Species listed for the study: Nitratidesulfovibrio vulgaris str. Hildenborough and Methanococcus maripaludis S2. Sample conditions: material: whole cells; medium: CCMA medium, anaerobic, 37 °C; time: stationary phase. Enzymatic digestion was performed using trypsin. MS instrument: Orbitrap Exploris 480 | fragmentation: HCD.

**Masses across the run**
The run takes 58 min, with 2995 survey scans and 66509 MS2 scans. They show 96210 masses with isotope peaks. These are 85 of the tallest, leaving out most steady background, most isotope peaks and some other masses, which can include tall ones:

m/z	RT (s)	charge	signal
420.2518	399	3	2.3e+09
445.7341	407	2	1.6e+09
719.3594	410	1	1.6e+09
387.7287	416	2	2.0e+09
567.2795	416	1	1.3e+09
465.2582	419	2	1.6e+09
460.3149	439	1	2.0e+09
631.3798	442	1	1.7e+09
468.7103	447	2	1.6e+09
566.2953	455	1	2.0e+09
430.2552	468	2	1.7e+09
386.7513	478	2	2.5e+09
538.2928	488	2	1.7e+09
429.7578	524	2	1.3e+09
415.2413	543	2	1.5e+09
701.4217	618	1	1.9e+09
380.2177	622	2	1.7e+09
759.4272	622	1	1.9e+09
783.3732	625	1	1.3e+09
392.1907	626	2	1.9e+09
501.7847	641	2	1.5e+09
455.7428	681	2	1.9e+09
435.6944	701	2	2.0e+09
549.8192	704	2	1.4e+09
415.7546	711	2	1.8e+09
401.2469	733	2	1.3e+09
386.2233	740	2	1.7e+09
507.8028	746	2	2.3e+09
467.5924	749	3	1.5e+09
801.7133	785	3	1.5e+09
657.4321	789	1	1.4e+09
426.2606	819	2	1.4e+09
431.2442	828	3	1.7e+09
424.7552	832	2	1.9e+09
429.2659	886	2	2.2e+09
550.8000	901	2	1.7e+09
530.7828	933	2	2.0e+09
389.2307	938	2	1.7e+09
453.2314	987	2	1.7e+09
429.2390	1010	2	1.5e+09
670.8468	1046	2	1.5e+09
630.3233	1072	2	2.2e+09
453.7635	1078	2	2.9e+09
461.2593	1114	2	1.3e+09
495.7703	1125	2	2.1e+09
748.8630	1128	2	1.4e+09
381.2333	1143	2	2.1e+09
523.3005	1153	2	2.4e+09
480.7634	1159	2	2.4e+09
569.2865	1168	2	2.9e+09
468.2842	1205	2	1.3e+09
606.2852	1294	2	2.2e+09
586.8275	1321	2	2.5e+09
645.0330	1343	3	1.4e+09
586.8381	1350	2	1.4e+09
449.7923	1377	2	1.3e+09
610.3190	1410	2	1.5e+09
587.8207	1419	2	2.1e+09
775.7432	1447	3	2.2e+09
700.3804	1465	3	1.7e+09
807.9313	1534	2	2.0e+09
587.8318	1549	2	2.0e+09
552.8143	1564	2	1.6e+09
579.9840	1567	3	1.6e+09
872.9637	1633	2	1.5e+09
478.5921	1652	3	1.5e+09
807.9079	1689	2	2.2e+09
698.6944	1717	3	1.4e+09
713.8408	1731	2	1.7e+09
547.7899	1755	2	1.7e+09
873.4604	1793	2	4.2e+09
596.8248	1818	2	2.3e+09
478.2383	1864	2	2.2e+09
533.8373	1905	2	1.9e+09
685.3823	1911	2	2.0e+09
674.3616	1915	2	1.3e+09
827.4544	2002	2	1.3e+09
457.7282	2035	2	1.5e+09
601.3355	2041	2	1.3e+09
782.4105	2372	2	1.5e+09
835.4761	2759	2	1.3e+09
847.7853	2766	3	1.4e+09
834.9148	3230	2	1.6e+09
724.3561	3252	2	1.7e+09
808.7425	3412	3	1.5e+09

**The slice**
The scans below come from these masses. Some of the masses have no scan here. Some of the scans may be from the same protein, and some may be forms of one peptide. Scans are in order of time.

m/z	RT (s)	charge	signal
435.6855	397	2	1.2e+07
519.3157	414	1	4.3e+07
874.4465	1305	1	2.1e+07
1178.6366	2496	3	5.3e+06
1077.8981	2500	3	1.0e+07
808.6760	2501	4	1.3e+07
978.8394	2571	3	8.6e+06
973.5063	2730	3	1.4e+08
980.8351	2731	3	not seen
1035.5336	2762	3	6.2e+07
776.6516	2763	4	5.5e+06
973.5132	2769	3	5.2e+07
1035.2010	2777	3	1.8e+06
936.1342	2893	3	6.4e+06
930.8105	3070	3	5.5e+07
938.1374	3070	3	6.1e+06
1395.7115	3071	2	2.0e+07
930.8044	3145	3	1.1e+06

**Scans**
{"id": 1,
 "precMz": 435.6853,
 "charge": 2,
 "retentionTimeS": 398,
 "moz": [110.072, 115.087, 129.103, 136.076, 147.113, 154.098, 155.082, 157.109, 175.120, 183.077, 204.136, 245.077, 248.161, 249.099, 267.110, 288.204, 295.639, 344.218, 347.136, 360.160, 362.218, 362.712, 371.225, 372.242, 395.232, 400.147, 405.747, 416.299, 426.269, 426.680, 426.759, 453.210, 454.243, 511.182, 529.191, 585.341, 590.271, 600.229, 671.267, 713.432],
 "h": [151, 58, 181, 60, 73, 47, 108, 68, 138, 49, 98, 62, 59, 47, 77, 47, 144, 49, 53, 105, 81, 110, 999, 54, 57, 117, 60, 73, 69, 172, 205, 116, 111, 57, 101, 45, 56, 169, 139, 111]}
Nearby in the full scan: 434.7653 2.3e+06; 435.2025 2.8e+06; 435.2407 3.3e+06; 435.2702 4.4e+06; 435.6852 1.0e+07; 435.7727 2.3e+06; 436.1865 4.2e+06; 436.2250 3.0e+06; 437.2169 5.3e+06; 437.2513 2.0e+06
Assigned peaks: 110.072: imm(H), 183.077: b2-NH3, 245.077: y2-H2O, 295.639: b6-H2O++, 360.160: b7-H2O++, 400.147: y3, 426.680: precursor-H2O++, 453.210: b5-H2O, 511.182: y4-H2O, 529.191: y4, 590.271: b6-H2O, 600.229: y5, 671.267: y6
Peptide: QAAAEHED (99%)
From: Protein DsvD (dsvD, Q46582, Nitratidesulfovibrio vulgaris)

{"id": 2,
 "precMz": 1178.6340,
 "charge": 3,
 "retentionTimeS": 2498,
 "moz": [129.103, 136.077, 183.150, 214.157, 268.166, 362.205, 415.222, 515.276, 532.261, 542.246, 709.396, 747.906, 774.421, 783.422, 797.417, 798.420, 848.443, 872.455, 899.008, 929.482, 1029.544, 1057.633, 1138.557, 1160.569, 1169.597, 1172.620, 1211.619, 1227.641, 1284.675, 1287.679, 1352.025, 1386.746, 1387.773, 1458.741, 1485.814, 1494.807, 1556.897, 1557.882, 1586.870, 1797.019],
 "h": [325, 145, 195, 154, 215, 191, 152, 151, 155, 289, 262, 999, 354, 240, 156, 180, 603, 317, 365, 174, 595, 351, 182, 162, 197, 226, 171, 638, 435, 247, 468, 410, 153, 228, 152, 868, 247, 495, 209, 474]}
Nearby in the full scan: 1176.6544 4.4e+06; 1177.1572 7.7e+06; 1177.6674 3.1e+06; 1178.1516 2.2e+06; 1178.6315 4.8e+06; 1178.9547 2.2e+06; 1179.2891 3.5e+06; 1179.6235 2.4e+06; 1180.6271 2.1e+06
Assigned peaks: no assignments
Peptide: no reliable match

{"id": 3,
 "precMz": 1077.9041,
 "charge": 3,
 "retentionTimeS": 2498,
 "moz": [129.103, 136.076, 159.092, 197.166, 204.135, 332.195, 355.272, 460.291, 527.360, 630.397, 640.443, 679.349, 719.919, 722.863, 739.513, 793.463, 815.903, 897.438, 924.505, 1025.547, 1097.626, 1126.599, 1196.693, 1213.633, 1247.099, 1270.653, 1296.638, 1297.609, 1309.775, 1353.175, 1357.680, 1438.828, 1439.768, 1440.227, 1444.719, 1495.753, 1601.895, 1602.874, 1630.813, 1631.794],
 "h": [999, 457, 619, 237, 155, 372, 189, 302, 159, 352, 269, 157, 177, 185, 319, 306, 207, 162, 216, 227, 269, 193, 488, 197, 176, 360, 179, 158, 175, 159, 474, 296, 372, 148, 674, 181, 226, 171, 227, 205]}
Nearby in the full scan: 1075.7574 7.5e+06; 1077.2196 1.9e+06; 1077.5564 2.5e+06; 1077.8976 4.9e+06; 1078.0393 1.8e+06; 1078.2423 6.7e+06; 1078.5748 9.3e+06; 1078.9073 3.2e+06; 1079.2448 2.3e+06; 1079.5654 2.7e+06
Assigned peaks: 129.103: y1-H2O, 136.076: imm(Y), 159.092: imm(W), 204.135: y2, 332.195: y4, 355.272: b3, 460.291: y5, 527.360: b5, 630.397: y7, 640.443: b6, 679.349: y14++, 719.919: b13++, 722.863: y15++, 739.513: b7, 793.463: y8, 815.903: y16++, 897.438: y17++, 924.505: y9, 1025.547: y10, 1097.626: b10, 1126.599: y11, 1196.693: b11, 1213.633: y12, 1247.099: y23++, 1270.653: y13, 1296.638: y24++, 1309.775: b12, 1353.175: y25++, 1357.680: y14, 1438.828: b13, 1444.719: y15, 1495.753: y28++, 1601.895: b14, 1630.813: y16
Peptide: KILTALVNDEVLEYWSSGSTTMYGLKGAGK (99%)
From: Protein DsvD (dsvD, Q46582, Nitratidesulfovibrio vulgaris)

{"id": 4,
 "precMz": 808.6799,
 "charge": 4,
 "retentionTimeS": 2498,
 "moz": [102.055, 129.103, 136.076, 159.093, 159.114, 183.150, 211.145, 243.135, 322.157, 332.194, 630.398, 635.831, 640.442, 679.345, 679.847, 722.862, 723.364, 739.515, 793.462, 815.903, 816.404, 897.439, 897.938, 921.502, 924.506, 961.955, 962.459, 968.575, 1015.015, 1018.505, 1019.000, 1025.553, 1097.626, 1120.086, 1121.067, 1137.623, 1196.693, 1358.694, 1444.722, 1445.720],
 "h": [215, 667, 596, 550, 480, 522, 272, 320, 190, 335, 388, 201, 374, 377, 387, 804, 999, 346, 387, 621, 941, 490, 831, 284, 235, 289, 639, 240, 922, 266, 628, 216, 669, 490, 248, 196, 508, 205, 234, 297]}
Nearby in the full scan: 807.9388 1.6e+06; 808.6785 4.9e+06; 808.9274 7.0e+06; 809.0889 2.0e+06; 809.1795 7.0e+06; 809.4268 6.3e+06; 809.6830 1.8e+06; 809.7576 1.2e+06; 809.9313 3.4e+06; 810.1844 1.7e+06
Same neutral mass as scan 3, in a different charge state and at about the same time. The peaks in common include that scan's y8, y9, y10, y14++, y15, y15++, y16++ and y17++.
Assigned peaks: 102.055: imm(E), 129.103: y1-H2O, 136.076: imm(Y), 159.093: imm(W), 243.135: internal-LE, 332.194: y4, 630.398: y7, 635.831: y13++, 640.442: b6, 679.345: y14++, 679.847: y14++ isotope, 722.862: y15++, 723.364: y15++ isotope, 739.515: b7, 793.462: y8, 815.903: y16++, 816.404: y16++ isotope, 897.439: y17++, 897.938: y17++ isotope, 924.506: y9, 961.955: y18++, 962.459: y18++ isotope, 968.575: b9, 1018.505: y19++, 1019.000: y19++ isotope, 1025.553: y10, 1097.626: b10, 1196.693: b11, 1444.722: y15, 1445.720: y15 isotope
Peptide: KILTALVNDEVLEYWSSGSTTMYGLKGAGK (99%)
From: Protein DsvD (dsvD, Q46582, Nitratidesulfovibrio vulgaris)

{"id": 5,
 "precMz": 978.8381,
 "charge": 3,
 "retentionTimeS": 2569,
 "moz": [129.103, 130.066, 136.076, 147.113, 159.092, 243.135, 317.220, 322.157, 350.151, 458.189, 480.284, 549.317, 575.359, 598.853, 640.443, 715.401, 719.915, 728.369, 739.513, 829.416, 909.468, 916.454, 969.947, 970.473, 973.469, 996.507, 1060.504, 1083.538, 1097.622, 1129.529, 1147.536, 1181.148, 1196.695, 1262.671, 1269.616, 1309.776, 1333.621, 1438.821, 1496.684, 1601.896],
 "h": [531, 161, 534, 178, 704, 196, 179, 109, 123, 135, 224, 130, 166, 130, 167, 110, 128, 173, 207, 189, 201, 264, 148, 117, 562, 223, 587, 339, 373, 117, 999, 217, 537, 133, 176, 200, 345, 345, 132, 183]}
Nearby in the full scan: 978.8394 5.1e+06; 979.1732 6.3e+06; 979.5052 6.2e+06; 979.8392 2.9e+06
Compared with scan 3, this peptide measures about 297.20 Da lighter. Recurring here: scan 3's b6, b7, b10, b11, b12, b13, b13++ and b14. Shifted by that mass: that scan's y11 to 829.416 (y7 here), y12 to 916.454 (y8 here), y13 to 973.469 (y9 here), y14 to 1060.504 (y10 here), y15 to 1147.536 (y11 here).
Assigned peaks: 129.103: y1-H2O, 136.076: imm(Y), 147.113: y1, 159.092: imm(W), 243.135: internal-LE, 317.220: y3, 322.157: internal-YW-CO, 350.151: internal-YW, 458.189: internal-VNDE, 480.284: y4, 549.317: b10++, 598.853: b11++, 640.443: b6, 719.915: b13++, 728.369: y6, 739.513: b7, 829.416: y7, 909.468: y9-CH4SO, 916.454: y8, 973.469: y9, 996.507: y10-CH4SO, 1060.504: y10, 1083.538: y11-CH4SO, 1097.622: b10, 1129.529: y11-H2O, 1147.536: y11, 1196.695: b11, 1269.616: y12-CH4SO, 1309.776: b12, 1333.621: y12, 1438.821: b13, 1496.684: y13, 1601.896: b14
Peptide: KILTALVNDEVLEYWSSGSTTM(ox)YGLK (99%)
From: Protein DsvD (dsvD, Q46582, Nitratidesulfovibrio vulgaris)

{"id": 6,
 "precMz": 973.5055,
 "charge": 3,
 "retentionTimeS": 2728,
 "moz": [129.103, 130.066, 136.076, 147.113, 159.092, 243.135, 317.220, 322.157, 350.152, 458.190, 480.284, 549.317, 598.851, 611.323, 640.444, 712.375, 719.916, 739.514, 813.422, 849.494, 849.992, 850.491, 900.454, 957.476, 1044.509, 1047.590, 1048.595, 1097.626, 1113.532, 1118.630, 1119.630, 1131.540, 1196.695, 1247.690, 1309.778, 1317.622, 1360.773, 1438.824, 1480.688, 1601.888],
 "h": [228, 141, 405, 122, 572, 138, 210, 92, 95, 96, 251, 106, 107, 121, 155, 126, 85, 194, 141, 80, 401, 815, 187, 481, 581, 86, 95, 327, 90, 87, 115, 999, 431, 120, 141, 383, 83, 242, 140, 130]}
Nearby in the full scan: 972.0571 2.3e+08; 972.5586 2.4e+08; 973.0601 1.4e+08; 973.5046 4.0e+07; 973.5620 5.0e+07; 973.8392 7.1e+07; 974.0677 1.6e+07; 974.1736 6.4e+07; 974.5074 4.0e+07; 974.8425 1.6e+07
Relative to scan 5, the neutral mass is about 16.00 Da lighter. The peaks in common include that scan's b11++, b12, b13, b13++, b14, y1, y3 and y4. Shifted by that mass: that scan's y6 to 712.375, y7 to 813.422, y8 to 900.454, y9 to 957.476, y10 to 1044.509.
Assigned peaks: 129.103: y1-H2O, 136.076: imm(Y), 147.113: y1, 159.092: imm(W), 243.135: internal-LE, 317.220: y3, 322.157: internal-YW-CO, 350.152: internal-YW, 458.190: internal-VNDE, 480.284: y4, 549.317: b10++, 598.851: b11++, 611.323: y5, 640.444: b6, 712.375: y6, 719.916: b13++, 739.514: b7, 813.422: y7, 900.454: y8, 957.476: y9, 1044.509: y10, 1097.626: b10, 1113.532: y11-H2O, 1131.540: y11, 1196.695: b11, 1309.778: b12, 1317.622: y12, 1438.824: b13, 1480.688: y13, 1601.888: b14
Peptide: KILTALVNDEVLEYWSSGSTTMYGLK (99%)
From: Protein DsvD (dsvD, Q46582, Nitratidesulfovibrio vulgaris)

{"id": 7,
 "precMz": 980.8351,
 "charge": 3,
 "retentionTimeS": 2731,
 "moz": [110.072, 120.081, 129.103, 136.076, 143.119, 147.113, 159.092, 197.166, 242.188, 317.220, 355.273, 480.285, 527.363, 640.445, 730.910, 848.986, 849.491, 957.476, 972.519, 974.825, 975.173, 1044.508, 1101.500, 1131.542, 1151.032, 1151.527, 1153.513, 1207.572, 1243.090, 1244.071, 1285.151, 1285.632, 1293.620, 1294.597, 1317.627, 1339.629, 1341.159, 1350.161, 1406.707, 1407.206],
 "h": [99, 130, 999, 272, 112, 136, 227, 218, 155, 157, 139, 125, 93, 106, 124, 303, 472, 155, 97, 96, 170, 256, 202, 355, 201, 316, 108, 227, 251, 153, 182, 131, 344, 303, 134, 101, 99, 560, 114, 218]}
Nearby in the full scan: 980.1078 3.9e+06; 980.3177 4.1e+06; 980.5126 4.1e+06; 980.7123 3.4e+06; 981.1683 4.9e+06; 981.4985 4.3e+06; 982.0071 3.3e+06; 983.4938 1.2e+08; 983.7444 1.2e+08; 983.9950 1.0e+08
Against scan 6, this peptide measures about 21.99 Da heavier. Shared peaks include that scan's b6, y1, y3, y4, y9, y10, y11 and y12. Moved by the same mass, divided by the ion's charge: scan 6's b13++ to 730.910.
Assigned peaks: 129.103: y1-H2O, 136.076: imm(Y), 147.113: y1, 159.092: imm(W), 242.188: b2, 317.220: y3, 355.273: b3, 480.285: y4, 527.363: b5, 640.445: b6, 730.910: b13++, 957.476: y9, 974.825: precursor-H2O+++, 975.173: precursor-NH3+++, 1044.508: y10, 1101.500: y19++, 1131.542: y11, 1151.032: y20++, 1151.527: y20++ isotope, 1207.572: y21++, 1243.090: y22++, 1293.620: y23++, 1317.627: y12, 1341.159: b24++, 1350.161: y24++, 1406.707: y25++, 1407.206: y25++ isotope
Peptide: KILTALVNDEVLEYWSSGSTTMYGLK with a sodium ion in place of a proton (+21.982 Da) (unlocalised) (90%)
From: Protein DsvD (dsvD, Q46582, Nitratidesulfovibrio vulgaris)

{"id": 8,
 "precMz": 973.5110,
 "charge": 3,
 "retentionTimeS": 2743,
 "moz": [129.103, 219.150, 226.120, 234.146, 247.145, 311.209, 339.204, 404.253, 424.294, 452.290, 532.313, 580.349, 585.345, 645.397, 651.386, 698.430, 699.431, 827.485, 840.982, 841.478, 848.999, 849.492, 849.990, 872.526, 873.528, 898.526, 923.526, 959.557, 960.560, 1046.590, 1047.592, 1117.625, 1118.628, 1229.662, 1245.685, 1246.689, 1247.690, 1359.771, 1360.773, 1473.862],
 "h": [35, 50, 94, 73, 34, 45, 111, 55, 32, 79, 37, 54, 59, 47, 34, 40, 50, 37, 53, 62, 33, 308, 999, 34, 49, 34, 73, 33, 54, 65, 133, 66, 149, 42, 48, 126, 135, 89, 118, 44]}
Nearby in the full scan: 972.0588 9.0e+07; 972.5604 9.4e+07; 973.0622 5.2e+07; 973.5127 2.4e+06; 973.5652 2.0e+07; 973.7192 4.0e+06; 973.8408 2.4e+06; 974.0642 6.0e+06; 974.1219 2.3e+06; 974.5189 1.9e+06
Assigned peaks: 129.103: y1-H2O
Peptide: KILTALVNDEVLEYWSSGSTTMYGLK (45%); else YIDSIWKGTFVKDMDESVIETLISK picked at isotope +1 (10%); else other (45%)
The fragments do not clearly separate these candidates.
From: Protein DsvD (dsvD, Q46582, Nitratidesulfovibrio vulgaris), if the peptide is right
Probably co-isolated: VFPGALLQASSGAVLQAVSK/2 at m/z 972.06, with 234.146: y2, 247.145: b2, 404.253: y4, 532.313: y5, 645.397: y6, 872.526: y9, 959.557: y10, 1046.590: y11, 1117.625: y12, 1245.685: y13

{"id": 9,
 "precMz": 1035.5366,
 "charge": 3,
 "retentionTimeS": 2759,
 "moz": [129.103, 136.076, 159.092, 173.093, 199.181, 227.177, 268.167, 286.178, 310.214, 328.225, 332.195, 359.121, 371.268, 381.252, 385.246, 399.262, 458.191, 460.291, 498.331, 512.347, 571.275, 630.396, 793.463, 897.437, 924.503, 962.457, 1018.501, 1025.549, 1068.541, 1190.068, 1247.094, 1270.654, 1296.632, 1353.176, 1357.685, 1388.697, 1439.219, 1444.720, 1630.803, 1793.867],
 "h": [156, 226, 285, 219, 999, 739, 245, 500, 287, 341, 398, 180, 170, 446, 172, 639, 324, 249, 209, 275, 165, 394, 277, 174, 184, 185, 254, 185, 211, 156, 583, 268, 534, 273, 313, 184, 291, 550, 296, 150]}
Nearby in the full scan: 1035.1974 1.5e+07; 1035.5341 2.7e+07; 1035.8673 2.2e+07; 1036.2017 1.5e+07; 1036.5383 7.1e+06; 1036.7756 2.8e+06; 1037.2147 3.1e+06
Assigned peaks: 129.103: y1-H2O, 136.076: imm(Y), 159.092: imm(W), 173.093: internal-TA, 199.181: a2, 227.177: b2, 268.167: internal-LTA-H2O, 286.178: internal-LTA, 310.214: b3-H2O, 328.225: b3, 332.195: y4, 359.121: internal-NDE, 371.268: a4, 381.252: b4-H2O, 385.246: internal-TALV, 399.262: b4, 458.191: internal-VNDE, 460.291: y5, 512.347: b5, 630.396: y7, 793.463: y8, 897.437: y17++, 924.503: y9, 1018.501: y19++, 1025.549: y10, 1190.068: y22++, 1247.094: y23++, 1270.654: y13, 1296.632: y24++, 1353.176: y25++, 1357.685: y14, 1388.697: y26++, 1439.219: y27++, 1444.720: y15, 1630.803: y16, 1793.867: y17
Peptide: ILTALVNDEVLEYWSSGSTTMYGLKGAGK picked at isotope +1 (99%)
From: Protein DsvD (dsvD, Q46582, Nitratidesulfovibrio vulgaris)

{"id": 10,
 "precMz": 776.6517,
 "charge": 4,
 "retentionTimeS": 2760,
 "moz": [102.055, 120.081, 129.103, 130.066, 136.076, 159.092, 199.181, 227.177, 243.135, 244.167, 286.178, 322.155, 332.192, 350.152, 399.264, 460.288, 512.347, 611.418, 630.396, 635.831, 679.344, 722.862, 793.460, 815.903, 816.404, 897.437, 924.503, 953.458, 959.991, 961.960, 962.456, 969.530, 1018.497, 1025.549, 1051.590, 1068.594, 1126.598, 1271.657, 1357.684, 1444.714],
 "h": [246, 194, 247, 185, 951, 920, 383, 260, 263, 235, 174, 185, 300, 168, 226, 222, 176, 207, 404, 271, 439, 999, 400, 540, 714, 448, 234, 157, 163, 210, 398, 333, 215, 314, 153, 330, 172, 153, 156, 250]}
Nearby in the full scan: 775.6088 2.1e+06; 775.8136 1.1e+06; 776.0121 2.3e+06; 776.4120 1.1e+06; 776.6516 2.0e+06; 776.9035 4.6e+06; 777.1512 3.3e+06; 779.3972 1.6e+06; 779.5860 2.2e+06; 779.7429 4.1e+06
Compared with scan 3, the neutral mass is about 128.11 Da lighter. Recurring here: that scan's y10, y11, y14, y14++, y15, y15++, y16++ and y17++. Moved by the same mass: scan 3's b10 to 969.530 (b9 here), b11 to 1068.594 (b10 here).
Assigned peaks: 102.055: imm(E), 129.103: y1-H2O, 136.076: imm(Y), 159.092: imm(W), 199.181: a2, 227.177: b2, 243.135: internal-LE, 286.178: internal-LTA, 322.155: internal-YW-CO, 332.192: y4, 350.152: internal-YW, 399.264: b4, 460.288: y5, 512.347: b5, 611.418: b6, 630.396: y7, 635.831: y13++, 679.344: y14++, 722.862: y15++, 793.460: y8, 815.903: y16++, 816.404: y16++ isotope, 897.437: y17++, 924.503: y9, 961.960: y18++, 962.456: y18++ isotope, 969.530: b9, 1018.497: y19++, 1025.549: y10, 1068.594: b10, 1126.598: y11, 1357.684: y14, 1444.714: y15
Peptide: ILTALVNDEVLEYWSSGSTTMYGLKGAGK (99%)
From: Protein DsvD (dsvD, Q46582, Nitratidesulfovibrio vulgaris)

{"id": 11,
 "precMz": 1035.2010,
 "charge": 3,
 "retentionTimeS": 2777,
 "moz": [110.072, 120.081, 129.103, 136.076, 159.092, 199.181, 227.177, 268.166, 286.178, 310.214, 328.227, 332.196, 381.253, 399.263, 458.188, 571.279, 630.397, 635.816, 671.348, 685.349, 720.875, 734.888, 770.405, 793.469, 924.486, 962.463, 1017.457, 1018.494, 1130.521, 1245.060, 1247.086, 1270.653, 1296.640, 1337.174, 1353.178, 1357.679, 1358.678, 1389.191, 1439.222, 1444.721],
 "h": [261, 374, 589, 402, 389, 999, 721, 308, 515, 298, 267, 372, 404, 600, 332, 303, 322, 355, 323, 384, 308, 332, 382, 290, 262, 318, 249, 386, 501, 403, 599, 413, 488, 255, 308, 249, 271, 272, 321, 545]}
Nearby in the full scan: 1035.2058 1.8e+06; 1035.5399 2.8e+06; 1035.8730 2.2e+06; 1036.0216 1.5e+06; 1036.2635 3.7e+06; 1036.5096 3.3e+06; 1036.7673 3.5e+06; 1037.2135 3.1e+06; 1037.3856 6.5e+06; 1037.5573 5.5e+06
Same neutral mass as scan 10, in a different charge state and at about the same time. Shared peaks include that scan's y4, y7, y8, y9, y13++, y14, y15 and y19++.
Assigned peaks: 129.103: y1-H2O, 136.076: imm(Y), 159.092: imm(W), 199.181: a2, 227.177: b2, 268.166: internal-LTA-H2O, 286.178: internal-LTA, 310.214: b3-H2O, 328.227: b3, 332.196: y4, 381.253: b4-H2O, 399.263: b4, 458.188: internal-VNDE, 630.397: y7, 635.816: y13++, 793.469: y8, 924.486: y9, 1018.494: y19++, 1247.086: y23++, 1270.653: y13, 1296.640: y24++, 1353.178: y25++, 1357.679: y14, 1358.678: y14 isotope, 1439.222: y27++, 1444.721: y15
Peptide: ILTALVNDEVLEYWSSGSTTMYGLKGAGK (90%)
From: Protein DsvD (dsvD, Q46582, Nitratidesulfovibrio vulgaris)

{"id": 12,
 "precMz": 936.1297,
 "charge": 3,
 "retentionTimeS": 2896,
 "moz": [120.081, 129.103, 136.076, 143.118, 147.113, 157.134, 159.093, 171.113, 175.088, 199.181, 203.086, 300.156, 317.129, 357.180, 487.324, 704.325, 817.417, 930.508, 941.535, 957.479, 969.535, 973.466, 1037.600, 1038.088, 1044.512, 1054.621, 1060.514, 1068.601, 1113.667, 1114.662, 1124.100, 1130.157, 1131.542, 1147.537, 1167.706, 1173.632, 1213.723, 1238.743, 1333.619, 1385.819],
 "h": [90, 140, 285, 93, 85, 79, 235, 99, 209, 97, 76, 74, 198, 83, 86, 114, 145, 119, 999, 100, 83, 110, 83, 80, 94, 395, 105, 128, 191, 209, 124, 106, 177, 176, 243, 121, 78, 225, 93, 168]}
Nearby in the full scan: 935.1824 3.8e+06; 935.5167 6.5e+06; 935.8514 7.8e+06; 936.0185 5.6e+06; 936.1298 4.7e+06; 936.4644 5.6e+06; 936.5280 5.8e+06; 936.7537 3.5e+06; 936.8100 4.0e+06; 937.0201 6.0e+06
Compared with scan 5, the neutral mass is about 128.13 Da lighter. Shared peaks include that scan's y1, y9, y10, y11 and y12.
Assigned peaks: 129.103: y1-H2O, 136.076: imm(Y), 147.113: y1, 159.093: imm(W), 199.181: a2, 969.535: b9, 973.466: y9, 1060.514: y10, 1068.601: b10, 1147.537: y11, 1333.619: y12
Peptide: ILTALVNDEVLEYWSSGSTTM(ox)YGLK (90%)
From: Protein DsvD (dsvD, Q46582, Nitratidesulfovibrio vulgaris)
Probably co-isolated: GLEGEFALLPLEDGGLLK/2 at m/z 936.02, with 171.113: b2, 300.156: b3, 357.180: b4, 487.324: y5, 704.325: b7, 817.417: b8, 941.535: y9, 1054.621: y10, 1167.706: y11, 1238.743: y12, 1385.819: y13

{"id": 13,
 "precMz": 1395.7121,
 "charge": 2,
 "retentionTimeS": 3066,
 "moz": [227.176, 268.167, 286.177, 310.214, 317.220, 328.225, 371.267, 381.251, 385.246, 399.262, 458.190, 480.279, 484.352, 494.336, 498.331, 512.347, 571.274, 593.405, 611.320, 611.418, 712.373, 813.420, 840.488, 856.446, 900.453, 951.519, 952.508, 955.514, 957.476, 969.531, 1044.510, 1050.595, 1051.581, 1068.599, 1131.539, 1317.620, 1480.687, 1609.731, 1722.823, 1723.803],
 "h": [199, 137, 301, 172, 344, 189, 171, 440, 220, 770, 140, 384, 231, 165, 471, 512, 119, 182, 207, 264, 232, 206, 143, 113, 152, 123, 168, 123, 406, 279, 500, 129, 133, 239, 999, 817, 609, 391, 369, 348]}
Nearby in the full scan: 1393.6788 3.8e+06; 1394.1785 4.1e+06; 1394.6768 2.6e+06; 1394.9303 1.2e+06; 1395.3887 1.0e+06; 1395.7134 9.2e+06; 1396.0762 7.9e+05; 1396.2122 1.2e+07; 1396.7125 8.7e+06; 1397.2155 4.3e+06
Compared with scan 6, this peptide measures about 128.09 Da lighter. Shared peaks include scan 6's y6, y7, y8, y9, y10, y11, y12 and y13. Shifted by that mass: scan 6's b6 to 512.347 (b5 here), b7 to 611.418 (b6 here), b10 to 969.531 (b9 here), b11 to 1068.599 (b10 here).
Assigned peaks: 227.176: b2, 268.167: internal-LTA-H2O, 286.177: internal-LTA, 310.214: b3-H2O, 317.220: y3, 328.225: b3, 371.267: a4, 381.251: b4-H2O, 385.246: internal-TALV, 399.262: b4, 458.190: internal-VNDE, 484.352: a5, 494.336: b5-H2O, 512.347: b5, 593.405: b6-H2O, 611.320: y5, 611.418: b6, 712.373: y6, 813.420: y7, 840.488: b8, 900.453: y8, 951.519: b9-H2O, 952.508: b9-NH3, 957.476: y9, 969.531: b9, 1044.510: y10, 1050.595: b10-H2O, 1051.581: b10-NH3, 1068.599: b10, 1131.539: y11, 1317.620: y12, 1480.687: y13, 1609.731: y14, 1722.823: y15
Peptide: ILTALVNDEVLEYWSSGSTTMYGLK (99%)
From: Protein DsvD (dsvD, Q46582, Nitratidesulfovibrio vulgaris)

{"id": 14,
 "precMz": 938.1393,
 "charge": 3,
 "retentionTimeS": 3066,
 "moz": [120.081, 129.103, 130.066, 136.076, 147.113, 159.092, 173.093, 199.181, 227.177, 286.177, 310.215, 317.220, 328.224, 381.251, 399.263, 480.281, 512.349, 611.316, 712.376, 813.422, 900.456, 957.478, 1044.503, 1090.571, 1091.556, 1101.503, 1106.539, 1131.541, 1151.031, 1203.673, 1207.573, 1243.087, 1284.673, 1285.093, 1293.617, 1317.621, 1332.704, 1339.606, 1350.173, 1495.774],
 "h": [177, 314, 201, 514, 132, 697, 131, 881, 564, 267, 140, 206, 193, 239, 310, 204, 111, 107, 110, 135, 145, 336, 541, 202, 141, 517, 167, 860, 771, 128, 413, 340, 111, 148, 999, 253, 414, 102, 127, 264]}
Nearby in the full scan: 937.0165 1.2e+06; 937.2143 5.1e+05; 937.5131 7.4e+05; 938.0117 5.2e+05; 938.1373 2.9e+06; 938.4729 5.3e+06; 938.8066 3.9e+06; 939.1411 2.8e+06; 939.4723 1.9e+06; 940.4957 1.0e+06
Against scan 13, the neutral mass is about 21.99 Da heavier. Shared peaks include scan 13's y5, y6, y7, y8, y9, y10, y11 and y12. Shifted by that mass: that scan's b10 to 1090.571.
Assigned peaks: 129.103: y1-H2O, 136.076: imm(Y), 147.113: y1, 159.092: imm(W), 173.093: internal-TA, 199.181: a2, 227.177: b2, 286.177: internal-LTA, 310.215: b3-H2O, 317.220: y3, 328.224: b3, 381.251: b4-H2O, 399.263: b4, 480.281: y4, 512.349: b5, 611.316: y5, 712.376: y6, 813.422: y7, 900.456: y8, 957.478: y9, 1044.503: y10, 1090.571: b10, 1101.503: y19++, 1131.541: y11, 1151.031: y20++, 1203.673: b11, 1207.573: y21++, 1243.087: y22++, 1285.093: y23-NH3++, 1293.617: y23++, 1317.621: y12, 1332.704: b12, 1350.173: y24++, 1495.774: b13
Peptide: ILTALVNDEVLEYWSSGSTTMYGLK with a sodium ion in place of a proton (+21.982 Da); the site is not settled (90%)
From: Protein DsvD (dsvD, Q46582, Nitratidesulfovibrio vulgaris)

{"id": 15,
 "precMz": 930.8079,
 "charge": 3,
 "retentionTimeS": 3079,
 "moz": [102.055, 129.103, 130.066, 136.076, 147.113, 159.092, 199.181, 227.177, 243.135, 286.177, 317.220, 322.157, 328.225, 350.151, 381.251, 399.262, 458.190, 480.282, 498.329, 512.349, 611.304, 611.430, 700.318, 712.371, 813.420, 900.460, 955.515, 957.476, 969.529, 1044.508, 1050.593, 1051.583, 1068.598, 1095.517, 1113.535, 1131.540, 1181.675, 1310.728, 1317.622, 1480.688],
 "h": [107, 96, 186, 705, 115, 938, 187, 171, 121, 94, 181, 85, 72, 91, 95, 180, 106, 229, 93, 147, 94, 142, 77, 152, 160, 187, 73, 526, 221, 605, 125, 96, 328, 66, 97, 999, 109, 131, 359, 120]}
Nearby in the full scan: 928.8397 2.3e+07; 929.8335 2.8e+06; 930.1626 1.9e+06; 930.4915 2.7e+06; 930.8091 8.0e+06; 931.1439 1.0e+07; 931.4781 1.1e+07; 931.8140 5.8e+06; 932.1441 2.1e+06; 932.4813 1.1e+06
Same neutral mass as scan 13, at another charge and at about the same time. The peaks in common include scan 13's y6, y7, y8, y9, y10, y11, y12 and y13.
Assigned peaks: 102.055: imm(E), 129.103: y1-H2O, 136.076: imm(Y), 147.113: y1, 159.092: imm(W), 199.181: a2, 227.177: b2, 243.135: internal-LE, 286.177: internal-LTA, 317.220: y3, 322.157: internal-YW-CO, 328.225: b3, 350.151: internal-YW, 381.251: b4-H2O, 399.262: b4, 458.190: internal-VNDE, 480.282: y4, 512.349: b5, 712.371: y6, 813.420: y7, 900.460: y8, 957.476: y9, 969.529: b9, 1044.508: y10, 1050.593: b10-H2O, 1068.598: b10, 1113.535: y11-H2O, 1131.540: y11, 1181.675: b11, 1310.728: b12, 1317.622: y12, 1480.688: y13
Peptide: ILTALVNDEVLEYWSSGSTTMYGLK (99%)
From: Protein DsvD (dsvD, Q46582, Nitratidesulfovibrio vulgaris)

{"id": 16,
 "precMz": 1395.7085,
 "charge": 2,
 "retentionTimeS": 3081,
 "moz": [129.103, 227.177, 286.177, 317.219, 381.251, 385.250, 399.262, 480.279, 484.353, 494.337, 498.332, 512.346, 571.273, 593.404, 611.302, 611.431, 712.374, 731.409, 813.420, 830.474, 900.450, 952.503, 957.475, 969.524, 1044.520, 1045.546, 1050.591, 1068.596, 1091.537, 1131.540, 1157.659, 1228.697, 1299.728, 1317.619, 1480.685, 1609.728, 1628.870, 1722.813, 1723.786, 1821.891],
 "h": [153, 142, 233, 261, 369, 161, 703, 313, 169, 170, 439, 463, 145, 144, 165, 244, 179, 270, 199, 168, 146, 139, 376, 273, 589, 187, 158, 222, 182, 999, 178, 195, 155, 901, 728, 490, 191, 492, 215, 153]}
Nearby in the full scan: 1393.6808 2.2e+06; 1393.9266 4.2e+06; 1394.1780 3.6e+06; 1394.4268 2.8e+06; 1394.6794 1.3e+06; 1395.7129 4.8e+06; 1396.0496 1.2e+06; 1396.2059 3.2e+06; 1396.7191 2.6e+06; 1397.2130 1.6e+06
Same neutral mass as scan 15, in a different charge state and at about the same time. The peaks in common include scan 15's y4, y6, y7, y8, y9, y11, y12 and y13.
Assigned peaks: 129.103: y1-H2O, 227.177: b2, 286.177: internal-LTA, 317.219: y3, 381.251: b4-H2O, 385.250: internal-TALV, 399.262: b4, 480.279: y4, 484.353: a5, 494.337: b5-H2O, 512.346: b5, 593.404: b6-H2O, 712.374: y6, 813.420: y7, 900.450: y8, 952.503: b9-NH3, 957.475: y9, 969.524: b9, 1050.591: b10-H2O, 1068.596: b10, 1131.540: y11, 1317.619: y12, 1480.685: y13, 1609.728: y14, 1722.813: y15, 1821.891: y16
Peptide: ILTALVNDEVLEYWSSGSTTMYGLK (99%)
From: Protein DsvD (dsvD, Q46582, Nitratidesulfovibrio vulgaris)

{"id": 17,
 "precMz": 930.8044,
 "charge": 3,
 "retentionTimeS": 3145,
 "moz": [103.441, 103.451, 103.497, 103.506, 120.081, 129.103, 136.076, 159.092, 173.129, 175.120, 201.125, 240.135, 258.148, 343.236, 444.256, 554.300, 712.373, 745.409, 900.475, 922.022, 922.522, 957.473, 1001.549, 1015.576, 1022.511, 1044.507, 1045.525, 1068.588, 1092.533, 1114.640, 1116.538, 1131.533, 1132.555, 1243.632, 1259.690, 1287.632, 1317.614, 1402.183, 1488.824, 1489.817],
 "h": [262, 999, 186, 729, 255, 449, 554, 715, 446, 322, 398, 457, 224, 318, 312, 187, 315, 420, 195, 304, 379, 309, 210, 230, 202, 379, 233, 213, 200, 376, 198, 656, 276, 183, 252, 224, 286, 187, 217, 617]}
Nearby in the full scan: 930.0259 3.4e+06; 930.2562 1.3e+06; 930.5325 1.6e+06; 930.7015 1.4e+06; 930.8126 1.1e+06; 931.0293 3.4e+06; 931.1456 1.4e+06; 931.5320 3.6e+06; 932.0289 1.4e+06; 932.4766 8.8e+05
The same precursor as scan 15. The peaks in common include that scan's b10, y6, y9, y10, y11 and y12.
Assigned peaks: 129.103: y1-H2O, 136.076: imm(Y), 159.092: imm(W), 712.373: y6, 957.473: y9, 1044.507: y10, 1068.588: b10, 1131.533: y11, 1317.614: y12
Peptide: ILTALVNDEVLEYWSSGSTTMYGLK (90%)
From: Protein DsvD (dsvD, Q46582, Nitratidesulfovibrio vulgaris)

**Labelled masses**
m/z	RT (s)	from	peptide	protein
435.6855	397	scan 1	QAAAEHED	dsvD
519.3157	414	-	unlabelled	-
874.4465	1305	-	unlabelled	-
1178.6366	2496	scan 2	unlabelled	-
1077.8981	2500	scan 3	KILTALVNDEVLEYWSSGSTTMYGLKGAGK	dsvD
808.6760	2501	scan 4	KILTALVNDEVLEYWSSGSTTMYGLKGAGK	dsvD
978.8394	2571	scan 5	KILTALVNDEVLEYWSSGSTTM(ox)YGLK	dsvD
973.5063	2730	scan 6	KILTALVNDEVLEYWSSGSTTMYGLK	dsvD
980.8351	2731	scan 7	KILTALVNDEVLEYWSSGSTTMYGLK, carrying a sodium ion in place of a proton (+21.982 Da) at an undetermined site	dsvD
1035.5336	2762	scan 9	ILTALVNDEVLEYWSSGSTTMYGLKGAGK picked at isotope +1	dsvD
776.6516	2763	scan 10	ILTALVNDEVLEYWSSGSTTMYGLKGAGK	dsvD
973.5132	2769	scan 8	KILTALVNDEVLEYWSSGSTTMYGLK (only a guess)	dsvD, if the peptide is right
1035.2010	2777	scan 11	ILTALVNDEVLEYWSSGSTTMYGLKGAGK	dsvD
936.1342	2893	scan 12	ILTALVNDEVLEYWSSGSTTM(ox)YGLK	dsvD
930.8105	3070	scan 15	ILTALVNDEVLEYWSSGSTTMYGLK	dsvD
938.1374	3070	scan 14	ILTALVNDEVLEYWSSGSTTMYGLK + a sodium ion in place of a proton (+21.982 Da) (site open)	dsvD
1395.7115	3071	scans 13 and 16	ILTALVNDEVLEYWSSGSTTMYGLK	dsvD
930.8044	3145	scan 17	ILTALVNDEVLEYWSSGSTTMYGLK	dsvD

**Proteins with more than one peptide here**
- Scans 1, 3, 4, 5, 6, 7, 9, 10, 11, 12, 13, 14, 15, 16 and 17: 5 peptides of Protein DsvD (dsvD, Q46582, Nitratidesulfovibrio vulgaris). These scans cover residues 41-78 of its 78 residues. Scan 8 may belong here too.